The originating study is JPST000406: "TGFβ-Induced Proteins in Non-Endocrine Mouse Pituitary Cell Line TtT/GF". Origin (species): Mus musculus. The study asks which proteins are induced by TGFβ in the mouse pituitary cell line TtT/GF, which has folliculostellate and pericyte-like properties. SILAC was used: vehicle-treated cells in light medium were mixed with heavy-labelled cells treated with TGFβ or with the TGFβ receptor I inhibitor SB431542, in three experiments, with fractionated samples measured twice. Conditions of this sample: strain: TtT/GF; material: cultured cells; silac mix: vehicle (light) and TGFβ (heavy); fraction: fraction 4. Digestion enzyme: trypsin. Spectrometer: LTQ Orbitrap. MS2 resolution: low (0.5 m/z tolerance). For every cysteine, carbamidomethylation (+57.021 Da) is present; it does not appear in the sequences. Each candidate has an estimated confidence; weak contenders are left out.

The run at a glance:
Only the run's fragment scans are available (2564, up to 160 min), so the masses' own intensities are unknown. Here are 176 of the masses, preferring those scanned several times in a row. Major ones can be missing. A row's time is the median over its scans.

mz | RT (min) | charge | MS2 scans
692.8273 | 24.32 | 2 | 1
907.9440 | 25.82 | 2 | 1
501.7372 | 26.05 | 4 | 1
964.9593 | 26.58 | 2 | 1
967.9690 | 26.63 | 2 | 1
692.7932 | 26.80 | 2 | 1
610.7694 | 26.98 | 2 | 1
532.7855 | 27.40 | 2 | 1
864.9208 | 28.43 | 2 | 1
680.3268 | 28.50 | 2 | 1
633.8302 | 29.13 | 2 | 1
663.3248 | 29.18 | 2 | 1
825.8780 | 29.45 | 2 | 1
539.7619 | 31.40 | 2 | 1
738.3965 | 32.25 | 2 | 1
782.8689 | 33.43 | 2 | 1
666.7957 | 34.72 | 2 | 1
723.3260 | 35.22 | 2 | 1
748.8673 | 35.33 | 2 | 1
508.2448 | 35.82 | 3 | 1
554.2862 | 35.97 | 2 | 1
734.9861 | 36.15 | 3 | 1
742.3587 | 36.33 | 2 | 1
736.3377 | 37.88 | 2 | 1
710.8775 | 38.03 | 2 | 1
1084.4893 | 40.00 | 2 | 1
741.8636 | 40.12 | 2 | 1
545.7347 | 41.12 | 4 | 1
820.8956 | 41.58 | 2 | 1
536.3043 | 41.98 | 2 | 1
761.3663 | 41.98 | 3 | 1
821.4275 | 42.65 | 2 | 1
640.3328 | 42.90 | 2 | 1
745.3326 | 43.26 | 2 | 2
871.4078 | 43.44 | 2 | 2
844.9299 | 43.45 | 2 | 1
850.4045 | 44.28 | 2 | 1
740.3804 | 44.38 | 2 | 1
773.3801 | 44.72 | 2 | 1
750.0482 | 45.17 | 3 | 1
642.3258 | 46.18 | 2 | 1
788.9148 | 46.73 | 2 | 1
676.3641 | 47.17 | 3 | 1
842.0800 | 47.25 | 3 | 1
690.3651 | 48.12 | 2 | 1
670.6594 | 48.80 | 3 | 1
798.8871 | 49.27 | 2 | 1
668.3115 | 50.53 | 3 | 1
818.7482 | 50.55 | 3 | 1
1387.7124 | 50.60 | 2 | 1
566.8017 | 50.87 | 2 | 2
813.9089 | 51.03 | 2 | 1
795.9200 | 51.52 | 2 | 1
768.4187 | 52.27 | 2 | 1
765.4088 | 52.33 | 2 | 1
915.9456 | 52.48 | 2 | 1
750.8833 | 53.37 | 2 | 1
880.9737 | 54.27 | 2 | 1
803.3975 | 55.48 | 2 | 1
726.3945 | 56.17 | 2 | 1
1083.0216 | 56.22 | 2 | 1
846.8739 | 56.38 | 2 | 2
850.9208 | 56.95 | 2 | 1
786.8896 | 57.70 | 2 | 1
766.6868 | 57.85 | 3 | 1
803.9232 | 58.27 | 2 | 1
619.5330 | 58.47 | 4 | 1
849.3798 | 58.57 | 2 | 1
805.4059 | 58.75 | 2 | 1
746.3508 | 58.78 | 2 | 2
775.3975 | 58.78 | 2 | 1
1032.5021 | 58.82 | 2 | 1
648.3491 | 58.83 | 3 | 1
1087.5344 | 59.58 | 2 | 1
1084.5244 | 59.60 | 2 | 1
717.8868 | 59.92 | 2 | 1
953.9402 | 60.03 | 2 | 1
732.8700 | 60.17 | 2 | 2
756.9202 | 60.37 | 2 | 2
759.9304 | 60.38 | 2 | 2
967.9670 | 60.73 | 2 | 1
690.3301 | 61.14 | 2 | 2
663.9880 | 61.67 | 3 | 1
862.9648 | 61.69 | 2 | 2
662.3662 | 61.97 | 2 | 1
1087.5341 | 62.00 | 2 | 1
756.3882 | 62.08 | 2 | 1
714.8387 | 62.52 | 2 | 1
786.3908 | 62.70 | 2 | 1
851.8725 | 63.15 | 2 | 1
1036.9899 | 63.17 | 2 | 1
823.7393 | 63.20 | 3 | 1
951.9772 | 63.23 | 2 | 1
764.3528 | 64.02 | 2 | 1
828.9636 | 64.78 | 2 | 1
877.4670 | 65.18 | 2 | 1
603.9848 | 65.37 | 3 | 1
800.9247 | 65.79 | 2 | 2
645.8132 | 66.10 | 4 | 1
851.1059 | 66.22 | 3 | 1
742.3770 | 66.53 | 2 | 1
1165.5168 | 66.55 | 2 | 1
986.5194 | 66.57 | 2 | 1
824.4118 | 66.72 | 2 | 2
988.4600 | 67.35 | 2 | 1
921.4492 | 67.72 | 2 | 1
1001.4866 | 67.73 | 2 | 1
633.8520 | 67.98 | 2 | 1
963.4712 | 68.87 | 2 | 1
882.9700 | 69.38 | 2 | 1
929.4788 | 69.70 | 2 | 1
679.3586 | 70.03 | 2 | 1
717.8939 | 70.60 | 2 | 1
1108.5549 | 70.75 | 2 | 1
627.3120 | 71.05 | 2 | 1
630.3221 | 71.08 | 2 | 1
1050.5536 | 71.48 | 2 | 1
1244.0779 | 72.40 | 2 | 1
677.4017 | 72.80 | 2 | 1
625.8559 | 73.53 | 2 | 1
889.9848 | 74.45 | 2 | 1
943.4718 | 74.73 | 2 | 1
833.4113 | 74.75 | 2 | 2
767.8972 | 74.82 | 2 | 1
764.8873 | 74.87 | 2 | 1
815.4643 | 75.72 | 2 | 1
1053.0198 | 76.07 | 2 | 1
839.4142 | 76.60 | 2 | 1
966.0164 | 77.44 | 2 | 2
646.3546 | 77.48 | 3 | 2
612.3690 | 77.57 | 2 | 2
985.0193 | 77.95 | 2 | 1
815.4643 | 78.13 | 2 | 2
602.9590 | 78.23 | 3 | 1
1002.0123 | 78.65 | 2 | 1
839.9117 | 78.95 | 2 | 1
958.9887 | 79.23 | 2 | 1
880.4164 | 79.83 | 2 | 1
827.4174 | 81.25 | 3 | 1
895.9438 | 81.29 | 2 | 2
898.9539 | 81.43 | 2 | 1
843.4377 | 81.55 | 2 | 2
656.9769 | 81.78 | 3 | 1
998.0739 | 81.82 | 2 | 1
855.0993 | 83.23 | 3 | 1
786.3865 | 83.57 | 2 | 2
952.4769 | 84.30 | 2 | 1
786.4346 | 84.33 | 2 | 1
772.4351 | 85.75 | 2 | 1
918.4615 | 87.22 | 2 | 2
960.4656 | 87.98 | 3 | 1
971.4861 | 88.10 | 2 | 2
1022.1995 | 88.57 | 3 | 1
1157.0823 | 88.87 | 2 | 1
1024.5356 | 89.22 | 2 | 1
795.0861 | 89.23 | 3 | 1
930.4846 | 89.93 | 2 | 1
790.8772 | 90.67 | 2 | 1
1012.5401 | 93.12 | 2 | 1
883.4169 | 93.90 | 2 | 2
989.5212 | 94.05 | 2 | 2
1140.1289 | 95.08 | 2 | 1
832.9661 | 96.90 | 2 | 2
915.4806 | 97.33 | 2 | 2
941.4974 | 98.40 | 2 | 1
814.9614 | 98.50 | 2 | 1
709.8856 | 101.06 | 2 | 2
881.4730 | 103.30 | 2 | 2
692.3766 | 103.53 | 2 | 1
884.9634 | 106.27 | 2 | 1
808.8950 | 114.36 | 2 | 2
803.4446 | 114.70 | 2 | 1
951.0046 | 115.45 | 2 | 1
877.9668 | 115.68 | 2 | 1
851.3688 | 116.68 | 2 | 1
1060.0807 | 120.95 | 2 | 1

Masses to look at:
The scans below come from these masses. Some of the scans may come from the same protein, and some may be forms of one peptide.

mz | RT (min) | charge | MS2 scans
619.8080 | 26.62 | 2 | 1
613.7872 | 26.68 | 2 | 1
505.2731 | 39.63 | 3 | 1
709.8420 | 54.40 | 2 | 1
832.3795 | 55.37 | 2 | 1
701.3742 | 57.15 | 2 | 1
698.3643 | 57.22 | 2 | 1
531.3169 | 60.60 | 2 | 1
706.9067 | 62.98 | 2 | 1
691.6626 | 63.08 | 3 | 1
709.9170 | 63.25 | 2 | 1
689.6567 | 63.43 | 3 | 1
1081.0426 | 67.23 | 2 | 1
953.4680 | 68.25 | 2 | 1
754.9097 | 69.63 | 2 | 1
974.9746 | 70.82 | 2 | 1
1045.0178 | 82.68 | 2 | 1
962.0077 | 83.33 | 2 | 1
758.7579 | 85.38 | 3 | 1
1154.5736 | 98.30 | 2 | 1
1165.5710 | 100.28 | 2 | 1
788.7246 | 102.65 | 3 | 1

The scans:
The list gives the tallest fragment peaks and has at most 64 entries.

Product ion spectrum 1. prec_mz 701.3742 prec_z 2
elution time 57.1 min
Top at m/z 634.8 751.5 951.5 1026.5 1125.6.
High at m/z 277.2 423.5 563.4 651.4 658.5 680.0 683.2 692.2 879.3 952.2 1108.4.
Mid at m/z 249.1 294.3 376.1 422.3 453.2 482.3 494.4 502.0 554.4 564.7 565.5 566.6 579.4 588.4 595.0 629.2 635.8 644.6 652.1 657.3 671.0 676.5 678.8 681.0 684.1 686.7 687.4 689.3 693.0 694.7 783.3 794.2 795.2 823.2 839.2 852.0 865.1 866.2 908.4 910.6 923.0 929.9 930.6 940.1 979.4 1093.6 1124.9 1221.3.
Marked peaks:
  751.5 y7
  1026.5 y9
  1125.6 y10
  692.2 precursor-H2O^2
  879.3 y8
  651.4 b5
  1108.4 b10
  277.2 b2
  563.4 y10^2
  423.5 y3
  494.4 y4
  979.4 b9
  565.5 y5
  294.3 y2
  908.4 b8
  249.1 a2
  376.1 b3
  554.4 y10-H2O^2
  676.5 y6-H2O
Candidate peptides:
1) IYVFQGEAAEIR[Label:13C(6)], 99%

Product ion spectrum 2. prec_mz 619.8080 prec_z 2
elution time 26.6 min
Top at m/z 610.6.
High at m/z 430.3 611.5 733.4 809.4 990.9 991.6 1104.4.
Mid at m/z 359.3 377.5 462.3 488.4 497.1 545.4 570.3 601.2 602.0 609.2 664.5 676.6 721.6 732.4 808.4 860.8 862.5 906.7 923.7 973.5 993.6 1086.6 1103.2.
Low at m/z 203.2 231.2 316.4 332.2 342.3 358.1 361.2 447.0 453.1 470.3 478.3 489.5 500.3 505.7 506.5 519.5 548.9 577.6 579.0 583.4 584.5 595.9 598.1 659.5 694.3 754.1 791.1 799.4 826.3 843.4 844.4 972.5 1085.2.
Marked peaks:
  610.6 precursor-H2O^2
  1104.4 y9
  809.4 b7
  733.4 y6
  991.6 y8
  430.3 y3
  862.5 y7
  1086.6 b9
  359.3 b3-H2O
  973.5 y8-H2O
  923.7 b8
  488.4 b4-H2O
  478.3 a4
  844.4 y7-H2O
  316.4 y2
  231.2 b2-NH3
  694.3 b6
Candidate peptides:
1) K[Label:13C(6)]LEEGMDNYK[Label:13C(6)], 99%

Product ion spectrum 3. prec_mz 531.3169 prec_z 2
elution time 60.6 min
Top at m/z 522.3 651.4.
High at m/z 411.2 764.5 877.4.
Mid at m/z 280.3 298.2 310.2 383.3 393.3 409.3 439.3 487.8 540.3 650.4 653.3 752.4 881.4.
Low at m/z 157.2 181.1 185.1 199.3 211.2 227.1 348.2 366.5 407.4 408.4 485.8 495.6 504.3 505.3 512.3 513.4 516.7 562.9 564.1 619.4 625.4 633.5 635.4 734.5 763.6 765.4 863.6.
Marked peaks:
  651.4 y5
  764.5 y6
  877.4 y7
  411.2 b4
  409.3 y3
  298.2 b3
  487.8 y8^2
  653.3 b6
  310.2 y2
  752.4 b7
  540.3 b5
  439.3 y7^2
  881.4 b8
  280.3 b3-H2O
  393.3 b4-H2O
  633.5 y5-H2O
  181.1 y1
  185.1 b2
  504.3 y4-H2O
  765.4 y6+i
Candidate peptides:
1) SPLLEIVER[Label:13C(6)], 99%

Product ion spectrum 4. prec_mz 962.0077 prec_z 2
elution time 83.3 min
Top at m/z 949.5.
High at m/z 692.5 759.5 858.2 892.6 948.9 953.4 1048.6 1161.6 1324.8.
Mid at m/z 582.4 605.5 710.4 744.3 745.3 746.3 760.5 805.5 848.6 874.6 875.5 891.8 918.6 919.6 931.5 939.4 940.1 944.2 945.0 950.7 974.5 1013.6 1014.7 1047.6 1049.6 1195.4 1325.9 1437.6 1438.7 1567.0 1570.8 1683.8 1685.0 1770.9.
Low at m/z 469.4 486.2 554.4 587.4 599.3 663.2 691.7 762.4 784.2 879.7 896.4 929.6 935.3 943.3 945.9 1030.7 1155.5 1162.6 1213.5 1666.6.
Marked peaks:
  949.5 y9
  1048.6 y10
  1161.6 y11
  692.5 y6
  1324.8 y12
  892.6 y8
  1683.8 b15
  745.3 b6-NH3
  1685.0 b15+i
  1049.6 y10+i
  950.7 y9+i
  848.6 y15^2
  974.5 b8
  875.5 b7
  1570.8 b14
  1567.0 y14
  1014.7 b9-NH3
  582.4 b5-NH3
  744.3 b6-H2O
  1770.9 b16
  805.5 y7
  931.5 y9-H2O
  1013.6 b9-H2O
  605.5 y5
  1325.9 y12+i
  746.3 b6-NH3+i
  874.6 y8-H2O
  762.4 b6
  1162.6 y11+i
  1030.7 y10-H2O
  599.3 b5
  587.4 y5-H2O
  486.2 b4
Candidate peptides:
1) NLEELYLVGSLSHDISK[Label:13C(6)], 99%

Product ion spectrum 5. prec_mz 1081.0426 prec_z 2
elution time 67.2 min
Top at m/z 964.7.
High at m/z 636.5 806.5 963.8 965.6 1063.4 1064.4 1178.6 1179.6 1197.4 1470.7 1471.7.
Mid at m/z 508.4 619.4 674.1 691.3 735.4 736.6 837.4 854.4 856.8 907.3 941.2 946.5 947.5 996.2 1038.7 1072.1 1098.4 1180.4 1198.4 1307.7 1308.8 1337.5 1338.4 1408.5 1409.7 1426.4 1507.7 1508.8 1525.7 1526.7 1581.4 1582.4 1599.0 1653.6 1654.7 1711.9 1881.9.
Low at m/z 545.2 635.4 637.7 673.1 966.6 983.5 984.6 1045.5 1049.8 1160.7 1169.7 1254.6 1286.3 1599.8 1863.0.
Marked peaks:
  964.7 y9
  1063.4 y10
  1179.6 b11-H2O
  965.6 y9+i
  1197.4 b11
  1470.7 y13
  1064.4 y10+i
  1178.6 y11
  806.5 y7
  1471.7 y13+i
  636.5 y5
  735.4 y6
  1307.7 y12
  1507.7 b15-H2O
  907.3 y8
  1711.9 y15
  508.4 y4
  1180.4 b11-H2O+i
  1198.4 b11+i
  1599.0 y14
  1098.4 b10
  619.4 y5-NH3
  946.5 y9-H2O
  1525.7 b15
  691.3 b7
  1426.4 b14
  1308.8 y12+i
  1526.7 b15+i
  1337.5 b13-H2O
  1409.7 b14-NH3
  1508.8 b15-H2O+i
  1653.6 b16
  736.6 y6+i
  837.4 b8-NH3
  1408.5 b14-H2O
  1072.1 precursor-H2O^2
  854.4 b8
  673.1 b7-H2O
  1160.7 y11-H2O
  983.5 b9
  1045.5 y10-H2O
  1254.6 b12
  545.2 b6-H2O
  1863.0 b18-H2O
Candidate peptides:
1) YAGSALQYEDVGTAVQNLQK[Label:13C(6)], 99%

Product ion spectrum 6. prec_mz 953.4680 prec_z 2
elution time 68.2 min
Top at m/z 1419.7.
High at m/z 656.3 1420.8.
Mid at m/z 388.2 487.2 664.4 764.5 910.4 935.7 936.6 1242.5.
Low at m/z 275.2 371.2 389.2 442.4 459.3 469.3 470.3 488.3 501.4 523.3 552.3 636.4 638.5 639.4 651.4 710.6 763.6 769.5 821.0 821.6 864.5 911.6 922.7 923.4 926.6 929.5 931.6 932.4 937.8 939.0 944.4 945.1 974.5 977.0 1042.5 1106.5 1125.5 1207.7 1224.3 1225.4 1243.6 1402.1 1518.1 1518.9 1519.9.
Marked peaks:
  1419.7 y12
  1420.8 y12+i
  487.2 b4
  388.2 b3
  664.4 y5
  1242.5 b11
  1518.9 y13
  944.4 precursor-H2O^2
  459.3 a4
  1106.5 y9
  864.5 y7
  1243.6 b11+i
  389.2 b3+i
  488.3 b4+i
  1519.9 y13+i
Candidate peptides:
1) CNLVPTDEITVYYNAK[Label:13C(6)], 99%

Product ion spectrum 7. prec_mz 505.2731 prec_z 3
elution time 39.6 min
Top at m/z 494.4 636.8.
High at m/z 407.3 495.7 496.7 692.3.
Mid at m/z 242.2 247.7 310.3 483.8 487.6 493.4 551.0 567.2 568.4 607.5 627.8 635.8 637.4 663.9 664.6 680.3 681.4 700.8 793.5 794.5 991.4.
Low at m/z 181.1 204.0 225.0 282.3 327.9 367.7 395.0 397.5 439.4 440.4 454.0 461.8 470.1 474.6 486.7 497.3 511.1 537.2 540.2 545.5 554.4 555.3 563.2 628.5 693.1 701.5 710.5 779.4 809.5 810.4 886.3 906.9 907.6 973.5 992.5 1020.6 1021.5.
Marked peaks:
  636.8 y11^2
  494.4 y4
  496.7 y9^2
  407.3 y3
  607.5 y5
  700.8 y12^2
  627.8 y11-H2O^2
  242.2 b2
  247.7 y4^2
  310.3 y2
  664.6 y6
  907.6 b8
  1020.6 b9
  973.5 y9-H2O
  1021.5 b9+i
Candidate peptides:
1) IQFK[Label:13C(6)]PDDGISPER[Label:13C(6)], 99%

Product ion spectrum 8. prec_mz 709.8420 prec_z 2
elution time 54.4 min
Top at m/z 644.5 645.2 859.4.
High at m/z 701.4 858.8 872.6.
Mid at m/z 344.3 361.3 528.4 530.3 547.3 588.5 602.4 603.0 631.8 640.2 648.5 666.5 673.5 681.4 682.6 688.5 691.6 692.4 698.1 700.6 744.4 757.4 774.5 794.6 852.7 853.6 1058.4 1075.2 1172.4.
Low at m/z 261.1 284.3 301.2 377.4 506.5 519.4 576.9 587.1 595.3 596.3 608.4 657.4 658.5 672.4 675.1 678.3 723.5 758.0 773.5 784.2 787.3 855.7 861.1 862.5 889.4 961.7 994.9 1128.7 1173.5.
Marked peaks:
  645.2 y5
  872.6 y7
  1058.4 y8
  744.4 y6
  1172.4 y9
  700.6 precursor-H2O^2
  774.5 b6
  547.3 b4
  530.3 y4 or b4-NH3
  361.3 b3
  757.4 b6-NH3
  889.4 b7
  519.4 a4
  1173.5 y9+i
  657.4 b5-H2O
Candidate peptides:
1) FVNWQVDGEYR[Label:13C(6)], 99%

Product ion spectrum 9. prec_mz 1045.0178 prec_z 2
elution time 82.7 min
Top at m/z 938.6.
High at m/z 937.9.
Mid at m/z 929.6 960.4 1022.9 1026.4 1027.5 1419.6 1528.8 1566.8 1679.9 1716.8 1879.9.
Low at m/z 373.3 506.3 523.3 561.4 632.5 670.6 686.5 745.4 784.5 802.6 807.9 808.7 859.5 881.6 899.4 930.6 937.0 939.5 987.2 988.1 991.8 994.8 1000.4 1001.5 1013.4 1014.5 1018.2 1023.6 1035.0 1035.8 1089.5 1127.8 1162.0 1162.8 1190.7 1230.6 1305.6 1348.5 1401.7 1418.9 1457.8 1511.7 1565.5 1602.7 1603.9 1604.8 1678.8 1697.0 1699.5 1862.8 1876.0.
Marked peaks:
  938.6 y17^2
  929.6 y17-H2O^2
  1566.8 y14
  1419.6 y13
  1528.8 b14
  960.4 y9
  1679.9 y15
  1879.9 b17
  1716.8 b16
  1305.6 y12
  561.4 y5
  632.5 y6
  373.3 y3
  1190.7 y11
  859.5 y8
  670.6 b6
  1876.0 y17
  1089.5 y10
  745.4 y7
  1457.8 b13
  1511.7 b14-NH3
  784.5 b7
  1230.6 b11
Candidate peptides:
1) NVPVLFNDTETNLAGMYGK[Label:13C(6)], 99%

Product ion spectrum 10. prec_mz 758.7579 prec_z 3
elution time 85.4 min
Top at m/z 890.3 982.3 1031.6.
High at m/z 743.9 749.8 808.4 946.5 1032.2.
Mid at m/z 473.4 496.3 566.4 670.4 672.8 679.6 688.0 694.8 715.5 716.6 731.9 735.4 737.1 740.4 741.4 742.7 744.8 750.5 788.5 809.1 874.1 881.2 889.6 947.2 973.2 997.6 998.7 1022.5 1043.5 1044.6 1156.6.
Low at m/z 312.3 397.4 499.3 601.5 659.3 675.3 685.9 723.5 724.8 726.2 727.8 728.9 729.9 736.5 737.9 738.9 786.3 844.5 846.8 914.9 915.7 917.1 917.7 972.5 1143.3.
Marked peaks:
  890.3 y15^2
  1031.6 y18^2
  982.3 y17^2
  946.5 y16^2
  808.4 y14^2 or b15-H2O^2
  743.9 y13^2
  688.0 b12^2
  679.6 y12^2
  997.6 y9
  496.3 b5
  874.1 b16^2
  788.5 b7
  998.7 y9+i
  566.4 y10^2
  659.3 b6
  312.3 b3
Candidate peptides:
1) VLVALYEEPEK[Label:13C(6)]PTSALDFLK[Label:13C(6)], 99%

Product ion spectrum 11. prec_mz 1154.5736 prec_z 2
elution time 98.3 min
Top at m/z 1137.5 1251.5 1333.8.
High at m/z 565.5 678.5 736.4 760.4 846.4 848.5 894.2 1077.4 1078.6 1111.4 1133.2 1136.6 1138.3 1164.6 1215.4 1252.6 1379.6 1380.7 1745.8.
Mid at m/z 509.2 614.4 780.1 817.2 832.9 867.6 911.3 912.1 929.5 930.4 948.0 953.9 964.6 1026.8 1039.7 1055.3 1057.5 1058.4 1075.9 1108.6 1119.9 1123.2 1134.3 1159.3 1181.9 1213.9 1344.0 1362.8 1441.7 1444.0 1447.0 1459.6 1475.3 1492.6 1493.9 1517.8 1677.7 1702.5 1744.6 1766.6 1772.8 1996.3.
Marked peaks:
  1251.5 y12
  1379.6 y13
  1077.4 y10
  1252.6 y12+i
  1380.7 y13+i
  1164.6 y11
  1078.6 y10+i
  736.4 y7
  911.3 b9-H2O
  1492.6 y14
  929.5 b9
  1039.7 b10-H2O
  1441.7 b14
  1057.5 b10
  614.4 b6-H2O
  1772.8 b17
Candidate peptides:
1) TSSVEQAILQSSPIMEAFGNAK, 90%

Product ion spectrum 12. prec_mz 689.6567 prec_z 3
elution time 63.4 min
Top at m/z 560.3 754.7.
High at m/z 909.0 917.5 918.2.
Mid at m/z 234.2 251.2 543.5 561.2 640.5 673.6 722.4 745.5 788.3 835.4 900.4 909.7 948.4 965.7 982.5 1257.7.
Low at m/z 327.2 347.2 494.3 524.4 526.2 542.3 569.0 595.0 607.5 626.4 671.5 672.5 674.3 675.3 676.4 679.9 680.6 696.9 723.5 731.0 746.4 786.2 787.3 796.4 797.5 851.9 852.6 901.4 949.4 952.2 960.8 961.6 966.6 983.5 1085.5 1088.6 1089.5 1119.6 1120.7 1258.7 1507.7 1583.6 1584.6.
Marked peaks:
  754.7 b12^2
  560.3 y5
  909.0 y15^2
  917.5 b15^2
  673.6 y11^2
  722.4 b6
  965.7 y16^2
  561.2 y5+i
  543.5 y9^2
  640.5 b10^2
  982.5 b8
  948.4 y8
  234.2 y2
  788.3 y7
  745.5 b12-H2O^2
  251.2 b2
  835.4 b7
  675.3 y6
  542.3 y5-H2O
  983.5 b8+i
  723.5 b6+i
  851.9 y14^2
  949.4 y8+i
  1085.5 y9
  347.2 b3-H2O
  1119.6 b9
  676.4 y6+i
  1120.7 b9+i
  494.3 b4
  1507.7 b12
Candidate peptides:
1) HLNEIDLFHCIDPNDSK, 99%

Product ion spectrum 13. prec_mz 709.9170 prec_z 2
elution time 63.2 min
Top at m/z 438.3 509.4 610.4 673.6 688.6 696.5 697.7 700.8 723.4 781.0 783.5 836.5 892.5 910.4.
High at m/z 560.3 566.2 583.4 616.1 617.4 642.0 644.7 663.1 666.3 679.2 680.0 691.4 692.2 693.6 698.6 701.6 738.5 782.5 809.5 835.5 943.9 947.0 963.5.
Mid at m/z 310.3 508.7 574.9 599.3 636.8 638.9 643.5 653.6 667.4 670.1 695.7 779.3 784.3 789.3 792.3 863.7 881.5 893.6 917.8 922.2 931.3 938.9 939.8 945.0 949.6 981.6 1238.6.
Marked peaks:
  723.4 y6
  509.4 y4
  610.4 y5
  700.8 precursor-H2O^2
  696.5 b6
  438.3 y3
  836.5 y7
  809.5 b7
  583.4 b5
  310.3 y2
  981.6 b9
  1238.6 b11
  653.6 y11^2
  949.6 y8
Candidate peptides:
1) IINELILTAQER[Label:13C(6)], 99%

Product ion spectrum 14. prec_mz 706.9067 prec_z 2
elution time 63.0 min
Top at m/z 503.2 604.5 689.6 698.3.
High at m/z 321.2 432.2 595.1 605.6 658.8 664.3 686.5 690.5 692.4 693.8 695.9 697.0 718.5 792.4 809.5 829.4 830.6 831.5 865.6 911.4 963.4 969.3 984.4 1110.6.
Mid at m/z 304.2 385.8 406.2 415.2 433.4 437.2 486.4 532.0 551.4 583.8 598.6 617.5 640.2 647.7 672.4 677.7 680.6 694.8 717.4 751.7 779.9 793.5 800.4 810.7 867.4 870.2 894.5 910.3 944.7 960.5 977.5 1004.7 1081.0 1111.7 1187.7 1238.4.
Against scan 13, the neutral mass is about 6.02 Da lighter. The peaks in common include scan 13's b7. Shifted by that mass: scan 13's y2 to 304.2, y3 to 432.2, y4 to 503.2, y5 to 604.5, y6 to 717.4.
Marked peaks:
  698.3 precursor-H2O^2
  604.5 y5
  503.2 y4
  830.6 y7
  605.6 y5+i
  432.2 y3
  809.5 b7
  831.5 y7+i
  415.2 y3-NH3
  304.2 y2
  810.7 b7+i
  717.4 y6
Candidate peptides:
1) IINELILTAQER, 99%

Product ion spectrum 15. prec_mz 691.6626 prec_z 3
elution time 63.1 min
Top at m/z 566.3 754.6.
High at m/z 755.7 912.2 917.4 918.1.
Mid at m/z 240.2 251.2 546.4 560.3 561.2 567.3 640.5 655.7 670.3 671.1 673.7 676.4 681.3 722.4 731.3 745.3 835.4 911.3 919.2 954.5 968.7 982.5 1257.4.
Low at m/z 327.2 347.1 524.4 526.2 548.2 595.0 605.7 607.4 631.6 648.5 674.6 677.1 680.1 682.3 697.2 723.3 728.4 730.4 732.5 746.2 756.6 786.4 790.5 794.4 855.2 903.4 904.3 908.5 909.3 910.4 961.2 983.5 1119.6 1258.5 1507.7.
Relative to scan 12, this peptide measures about 6.02 Da heavier. Shared peaks include that scan's b6, b7, b8, b9, b10^2, b12, b12^2 and b15^2. Shifted by that mass: that scan's y2 to 240.2, y5 to 566.3, y6 to 681.3, y7 to 794.4, y8 to 954.5.
Marked peaks:
  754.6 b12^2
  566.3 y5
  912.2 y15^2
  917.4 b15^2
  676.4 y11^2
  982.5 b8
  722.4 b6
  560.3 b9^2
  640.5 b10^2
  546.4 y9^2
  968.7 y16^2
  954.5 y8
  745.3 b12-H2O^2
  567.3 y5+i
  251.2 b2
  240.2 y2
  681.3 y6
  835.4 b7
  794.4 y7
  548.2 y5-H2O
  723.3 b6+i
  790.5 y13^2
  961.2 b16^2
  983.5 b8+i
  1507.7 b12
  607.4 b5
  908.5 b15-H2O^2
  347.1 b3-H2O
  1119.6 b9
Candidate peptides:
1) HLNEIDLFHCIDPNDSK[Label:13C(6)], 99%

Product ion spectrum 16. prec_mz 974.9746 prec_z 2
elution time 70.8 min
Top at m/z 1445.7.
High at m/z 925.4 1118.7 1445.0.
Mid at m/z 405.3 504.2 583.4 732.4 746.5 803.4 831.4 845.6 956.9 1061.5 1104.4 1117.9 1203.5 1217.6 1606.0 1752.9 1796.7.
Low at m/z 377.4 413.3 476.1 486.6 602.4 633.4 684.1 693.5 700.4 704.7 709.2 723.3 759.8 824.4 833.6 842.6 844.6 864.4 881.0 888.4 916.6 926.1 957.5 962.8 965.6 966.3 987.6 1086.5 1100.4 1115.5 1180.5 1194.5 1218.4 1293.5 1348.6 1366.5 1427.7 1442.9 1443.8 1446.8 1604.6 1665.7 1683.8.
Marked peaks:
  1445.7 y13
  1118.7 y10
  925.4 y16^2
  803.4 a7 or y14^2
  1217.6 y11
  831.4 b7
  1203.5 b11
  732.4 b6
  504.2 b4
  1606.0 y14
  1061.5 y9
  1752.9 y15
  746.5 y6
  1104.4 b10
  845.6 y7
  1796.7 b16
  1683.8 b15
  888.4 b8
  1366.5 b12
  1427.7 y13-H2O
  1086.5 b10-H2O
  1446.8 y13+i
  1665.7 b15-H2O
  377.4 y3-H2O
  1218.4 y11+i
Candidate peptides:
1) VPFCPMVGSEVYSTEIK[Label:13C(6)], 99%

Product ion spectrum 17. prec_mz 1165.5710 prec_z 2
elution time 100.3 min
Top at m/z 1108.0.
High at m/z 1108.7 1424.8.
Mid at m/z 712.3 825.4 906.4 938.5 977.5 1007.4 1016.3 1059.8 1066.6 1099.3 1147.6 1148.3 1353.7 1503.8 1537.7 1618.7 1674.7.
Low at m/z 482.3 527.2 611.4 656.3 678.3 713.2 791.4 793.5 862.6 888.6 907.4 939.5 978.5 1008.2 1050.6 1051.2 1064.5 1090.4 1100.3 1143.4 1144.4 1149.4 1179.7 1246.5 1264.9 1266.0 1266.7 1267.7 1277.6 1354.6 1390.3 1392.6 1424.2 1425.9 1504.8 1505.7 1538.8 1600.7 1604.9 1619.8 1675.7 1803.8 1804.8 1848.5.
Marked peaks:
  1108.0 y19^2
  1424.8 y12
  1099.3 y19-H2O^2
  712.3 y5
  1059.8 y18^2
  1353.7 y11
  1537.7 y13
  906.4 b8
  1016.3 y17^2
  1618.7 b15
  938.5 y7
  1674.7 y14
  825.4 y6
  1066.6 y8
  977.5 b9
  1675.7 y14+i
  1505.7 b14
  1179.7 y9
  482.3 y3
  611.4 y4
  1266.7 y10
  1050.6 y18-H2O^2
  1538.8 y13+i
  1619.8 b15+i
  1803.8 y15
  793.5 b7
  1392.6 b13
  1354.6 y11+i
  1064.5 b10
  907.4 b8+i
  1804.8 y15+i
  713.2 y5+i
  1425.9 y12+i
  1246.5 b12-H2O
  939.5 y7+i
  978.5 b9+i
  1267.7 y10+i
  527.2 b5
  656.3 b6
Candidate peptides:
1) DPSQVEHLASSLQLITECFR, 99%

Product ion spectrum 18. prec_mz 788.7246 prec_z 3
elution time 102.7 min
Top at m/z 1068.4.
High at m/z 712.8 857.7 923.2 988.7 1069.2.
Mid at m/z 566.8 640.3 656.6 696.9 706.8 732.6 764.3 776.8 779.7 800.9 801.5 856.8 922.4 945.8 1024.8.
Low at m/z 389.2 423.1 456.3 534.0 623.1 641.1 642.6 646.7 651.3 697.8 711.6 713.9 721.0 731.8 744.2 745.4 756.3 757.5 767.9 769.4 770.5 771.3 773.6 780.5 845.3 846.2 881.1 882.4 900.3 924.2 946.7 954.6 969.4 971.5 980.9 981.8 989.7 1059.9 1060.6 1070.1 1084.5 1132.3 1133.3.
Marked peaks:
  1068.4 y18^2
  712.8 y18^3
  923.2 y16^2
  857.7 y15^2
  988.7 y17^2
  800.9 y14^2
  656.6 y12^2
  764.3 b6
  721.0 y13^2
  389.2 b3
  651.3 b5
  757.5 y6
Candidate peptides:
1) VECMMLCEGTAIVLDMVR[Label:13C(6)]PK[Label:13C(6)], 99%

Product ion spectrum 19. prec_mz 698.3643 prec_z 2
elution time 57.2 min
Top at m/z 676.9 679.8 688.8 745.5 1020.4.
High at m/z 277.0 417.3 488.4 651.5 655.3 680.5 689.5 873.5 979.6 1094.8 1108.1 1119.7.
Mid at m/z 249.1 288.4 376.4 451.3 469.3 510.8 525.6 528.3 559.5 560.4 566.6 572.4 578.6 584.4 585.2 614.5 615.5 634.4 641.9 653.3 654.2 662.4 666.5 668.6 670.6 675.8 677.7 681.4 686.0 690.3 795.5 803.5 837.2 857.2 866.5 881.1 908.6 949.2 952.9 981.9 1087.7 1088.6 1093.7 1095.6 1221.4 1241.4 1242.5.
Against scan 1, this peptide measures about 6.02 Da lighter. The peaks in common include that scan's b3, b5, b8 and b9. Shifted by that mass: scan 1's y2 to 288.4, y3 to 417.3, y4 to 488.4, y5 to 559.5, y7 to 745.5.
Marked peaks:
  1020.4 y9
  745.5 y7
  1119.7 y10
  873.5 y8
  417.3 y3
  488.4 y4
  651.5 b5
  979.6 b9
  559.5 y5
  288.4 y2
  634.4 b5-NH3
  908.6 b8
  376.4 b3
  670.6 y6-H2O
Candidate peptides:
1) IYVFQGEAAEIR, 99%

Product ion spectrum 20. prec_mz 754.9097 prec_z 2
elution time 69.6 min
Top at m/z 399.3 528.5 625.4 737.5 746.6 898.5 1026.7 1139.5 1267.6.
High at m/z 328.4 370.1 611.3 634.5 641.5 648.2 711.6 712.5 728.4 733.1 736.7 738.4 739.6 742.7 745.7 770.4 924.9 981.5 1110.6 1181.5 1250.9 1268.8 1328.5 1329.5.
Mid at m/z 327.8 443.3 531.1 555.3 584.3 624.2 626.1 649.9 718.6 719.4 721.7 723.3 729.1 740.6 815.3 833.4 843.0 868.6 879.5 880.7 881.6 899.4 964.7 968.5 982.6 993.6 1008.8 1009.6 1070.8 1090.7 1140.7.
Marked peaks:
  528.5 y4
  399.3 y3
  1267.6 y10
  1026.7 y8
  1139.5 y9
  898.5 y7
  745.7 precursor-H2O^2
  634.5 y10^2
  1328.5 b11
  770.4 y6
  641.5 y5
  1181.5 b10
  328.4 y2
  1110.6 b9
  981.5 b8
  370.1 b3
  611.3 b5
  739.6 b6
  1329.5 b11+i
  899.4 y7+i
  1140.7 y9+i
  868.6 b7
  982.6 b8+i
Candidate peptides:
1) LQQLQQELEAFR[Label:13C(6)], 99%

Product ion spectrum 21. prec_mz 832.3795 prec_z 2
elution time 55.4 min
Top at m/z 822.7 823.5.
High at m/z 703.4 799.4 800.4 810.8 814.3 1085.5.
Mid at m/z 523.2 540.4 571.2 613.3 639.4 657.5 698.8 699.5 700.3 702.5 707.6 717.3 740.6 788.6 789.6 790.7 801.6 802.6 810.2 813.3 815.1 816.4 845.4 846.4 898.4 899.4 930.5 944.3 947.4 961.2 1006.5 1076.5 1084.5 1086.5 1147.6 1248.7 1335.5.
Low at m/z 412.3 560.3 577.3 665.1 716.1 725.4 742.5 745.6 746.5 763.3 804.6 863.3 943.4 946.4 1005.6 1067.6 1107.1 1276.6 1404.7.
Marked peaks:
  823.5 precursor-H2O^2
  799.4 y7-NH3
  703.4 y6
  947.4 y8
  1076.5 y9
  944.3 b8-NH3
  700.3 b6-NH3
  816.4 y7
  1147.6 y10
  930.5 y8-NH3
  540.4 y5
  571.2 b5-NH3
  523.2 y5-NH3
  717.3 b6
  1404.7 y12
  412.3 y4
  1276.6 y11
  943.4 b8-H2O
  560.3 a5
Candidate peptides:
1) QMQEAEMIYQAGMK[Label:13C(6)], 99%

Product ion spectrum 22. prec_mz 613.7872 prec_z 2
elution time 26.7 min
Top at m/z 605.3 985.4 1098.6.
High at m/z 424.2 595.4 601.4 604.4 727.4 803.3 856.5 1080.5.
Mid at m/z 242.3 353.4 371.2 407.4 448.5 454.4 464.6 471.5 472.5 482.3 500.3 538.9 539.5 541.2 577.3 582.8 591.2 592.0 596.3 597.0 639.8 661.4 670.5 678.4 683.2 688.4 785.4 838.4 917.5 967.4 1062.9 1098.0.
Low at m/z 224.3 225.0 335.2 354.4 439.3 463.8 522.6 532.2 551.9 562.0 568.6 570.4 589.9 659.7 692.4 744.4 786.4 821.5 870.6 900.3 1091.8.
Marked peaks:
  605.3 precursor-H2O^2
  1098.6 y9
  985.4 y8
  727.4 y6
  803.3 b7
  424.2 y3
  856.5 y7
  1080.5 b9
  967.4 y8-H2O
  917.5 b8
  838.4 y7-H2O
  670.5 y5 or b6-H2O
  472.5 a4
  482.3 b4-H2O
  539.5 y4 or b5-H2O
  688.4 b6
  500.3 b4
  371.2 b3
  242.3 b2
  353.4 b3-H2O
  785.4 b7-H2O
  224.3 b2-H2O
Candidate peptides:
1) KLEEGMDNYK, 99%

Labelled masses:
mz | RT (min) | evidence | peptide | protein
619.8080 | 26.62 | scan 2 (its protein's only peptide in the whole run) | K[Label:13C(6)]LEEGMDNYK[Label:13C(6)] | Gsto1 (rests on one peptide)
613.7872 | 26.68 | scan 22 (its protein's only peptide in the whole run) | KLEEGMDNYK | Gsto1 (rests on one peptide)
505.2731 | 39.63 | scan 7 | IQFK[Label:13C(6)]PDDGISPER[Label:13C(6)] | Fubp3
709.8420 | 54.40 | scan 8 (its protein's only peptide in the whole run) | FVNWQVDGEYR[Label:13C(6)] | Tomm40 (rests on one peptide)
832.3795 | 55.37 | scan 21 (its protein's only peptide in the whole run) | QMQEAEMIYQAGMK[Label:13C(6)] | Sel1l (rests on one peptide)
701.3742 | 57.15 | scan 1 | IYVFQGEAAEIR[Label:13C(6)] | Cspg4
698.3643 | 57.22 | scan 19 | IYVFQGEAAEIR | Cspg4
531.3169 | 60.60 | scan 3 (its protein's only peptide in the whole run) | SPLLEIVER[Label:13C(6)] | Twf1 (rests on one peptide)
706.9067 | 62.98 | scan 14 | IINELILTAQER | Fubp3
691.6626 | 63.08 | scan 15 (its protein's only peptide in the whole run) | HLNEIDLFHCIDPNDSK[Label:13C(6)] | Ptges3 (rests on one peptide)
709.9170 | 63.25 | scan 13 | IINELILTAQER[Label:13C(6)] | Fubp3
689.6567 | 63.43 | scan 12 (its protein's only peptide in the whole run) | HLNEIDLFHCIDPNDSK | Ptges3 (rests on one peptide)
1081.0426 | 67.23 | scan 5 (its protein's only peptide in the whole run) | YAGSALQYEDVGTAVQNLQK[Label:13C(6)] | Vta1 (rests on one peptide)
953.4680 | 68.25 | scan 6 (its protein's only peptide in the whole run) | CNLVPTDEITVYYNAK[Label:13C(6)] | Iars1 (rests on one peptide)
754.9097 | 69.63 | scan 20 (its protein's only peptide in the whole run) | LQQLQQELEAFR[Label:13C(6)] | Ptpn23 (rests on one peptide)
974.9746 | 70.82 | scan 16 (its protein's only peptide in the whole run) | VPFCPMVGSEVYSTEIK[Label:13C(6)] | Ruvbl1 (rests on one peptide)
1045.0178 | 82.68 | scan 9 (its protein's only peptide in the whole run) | NVPVLFNDTETNLAGMYGK[Label:13C(6)] | Golga5 (rests on one peptide)
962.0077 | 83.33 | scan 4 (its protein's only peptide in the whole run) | NLEELYLVGSLSHDISK[Label:13C(6)] | Lrrc8c (rests on one peptide)
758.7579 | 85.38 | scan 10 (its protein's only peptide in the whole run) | VLVALYEEPEK[Label:13C(6)]PTSALDFLK[Label:13C(6)] | Mycbp (rests on one peptide)
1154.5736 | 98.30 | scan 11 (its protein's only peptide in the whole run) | TSSVEQAILQSSPIMEAFGNAK | Myo10 (rests on one peptide)
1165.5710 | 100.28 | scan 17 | DPSQVEHLASSLQLITECFR | Atxn10
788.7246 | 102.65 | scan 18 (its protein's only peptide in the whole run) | VECMMLCEGTAIVLDMVR[Label:13C(6)]PK[Label:13C(6)] | Inf2 (rests on one peptide)

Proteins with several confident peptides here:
- Scans 7, 13 and 14: 2 peptides of Far upstream element (FUSE) binding protein 3 (Fubp3, Q3TIX6). These scans cover residues 287-299 and 316-327 of its 575 residues.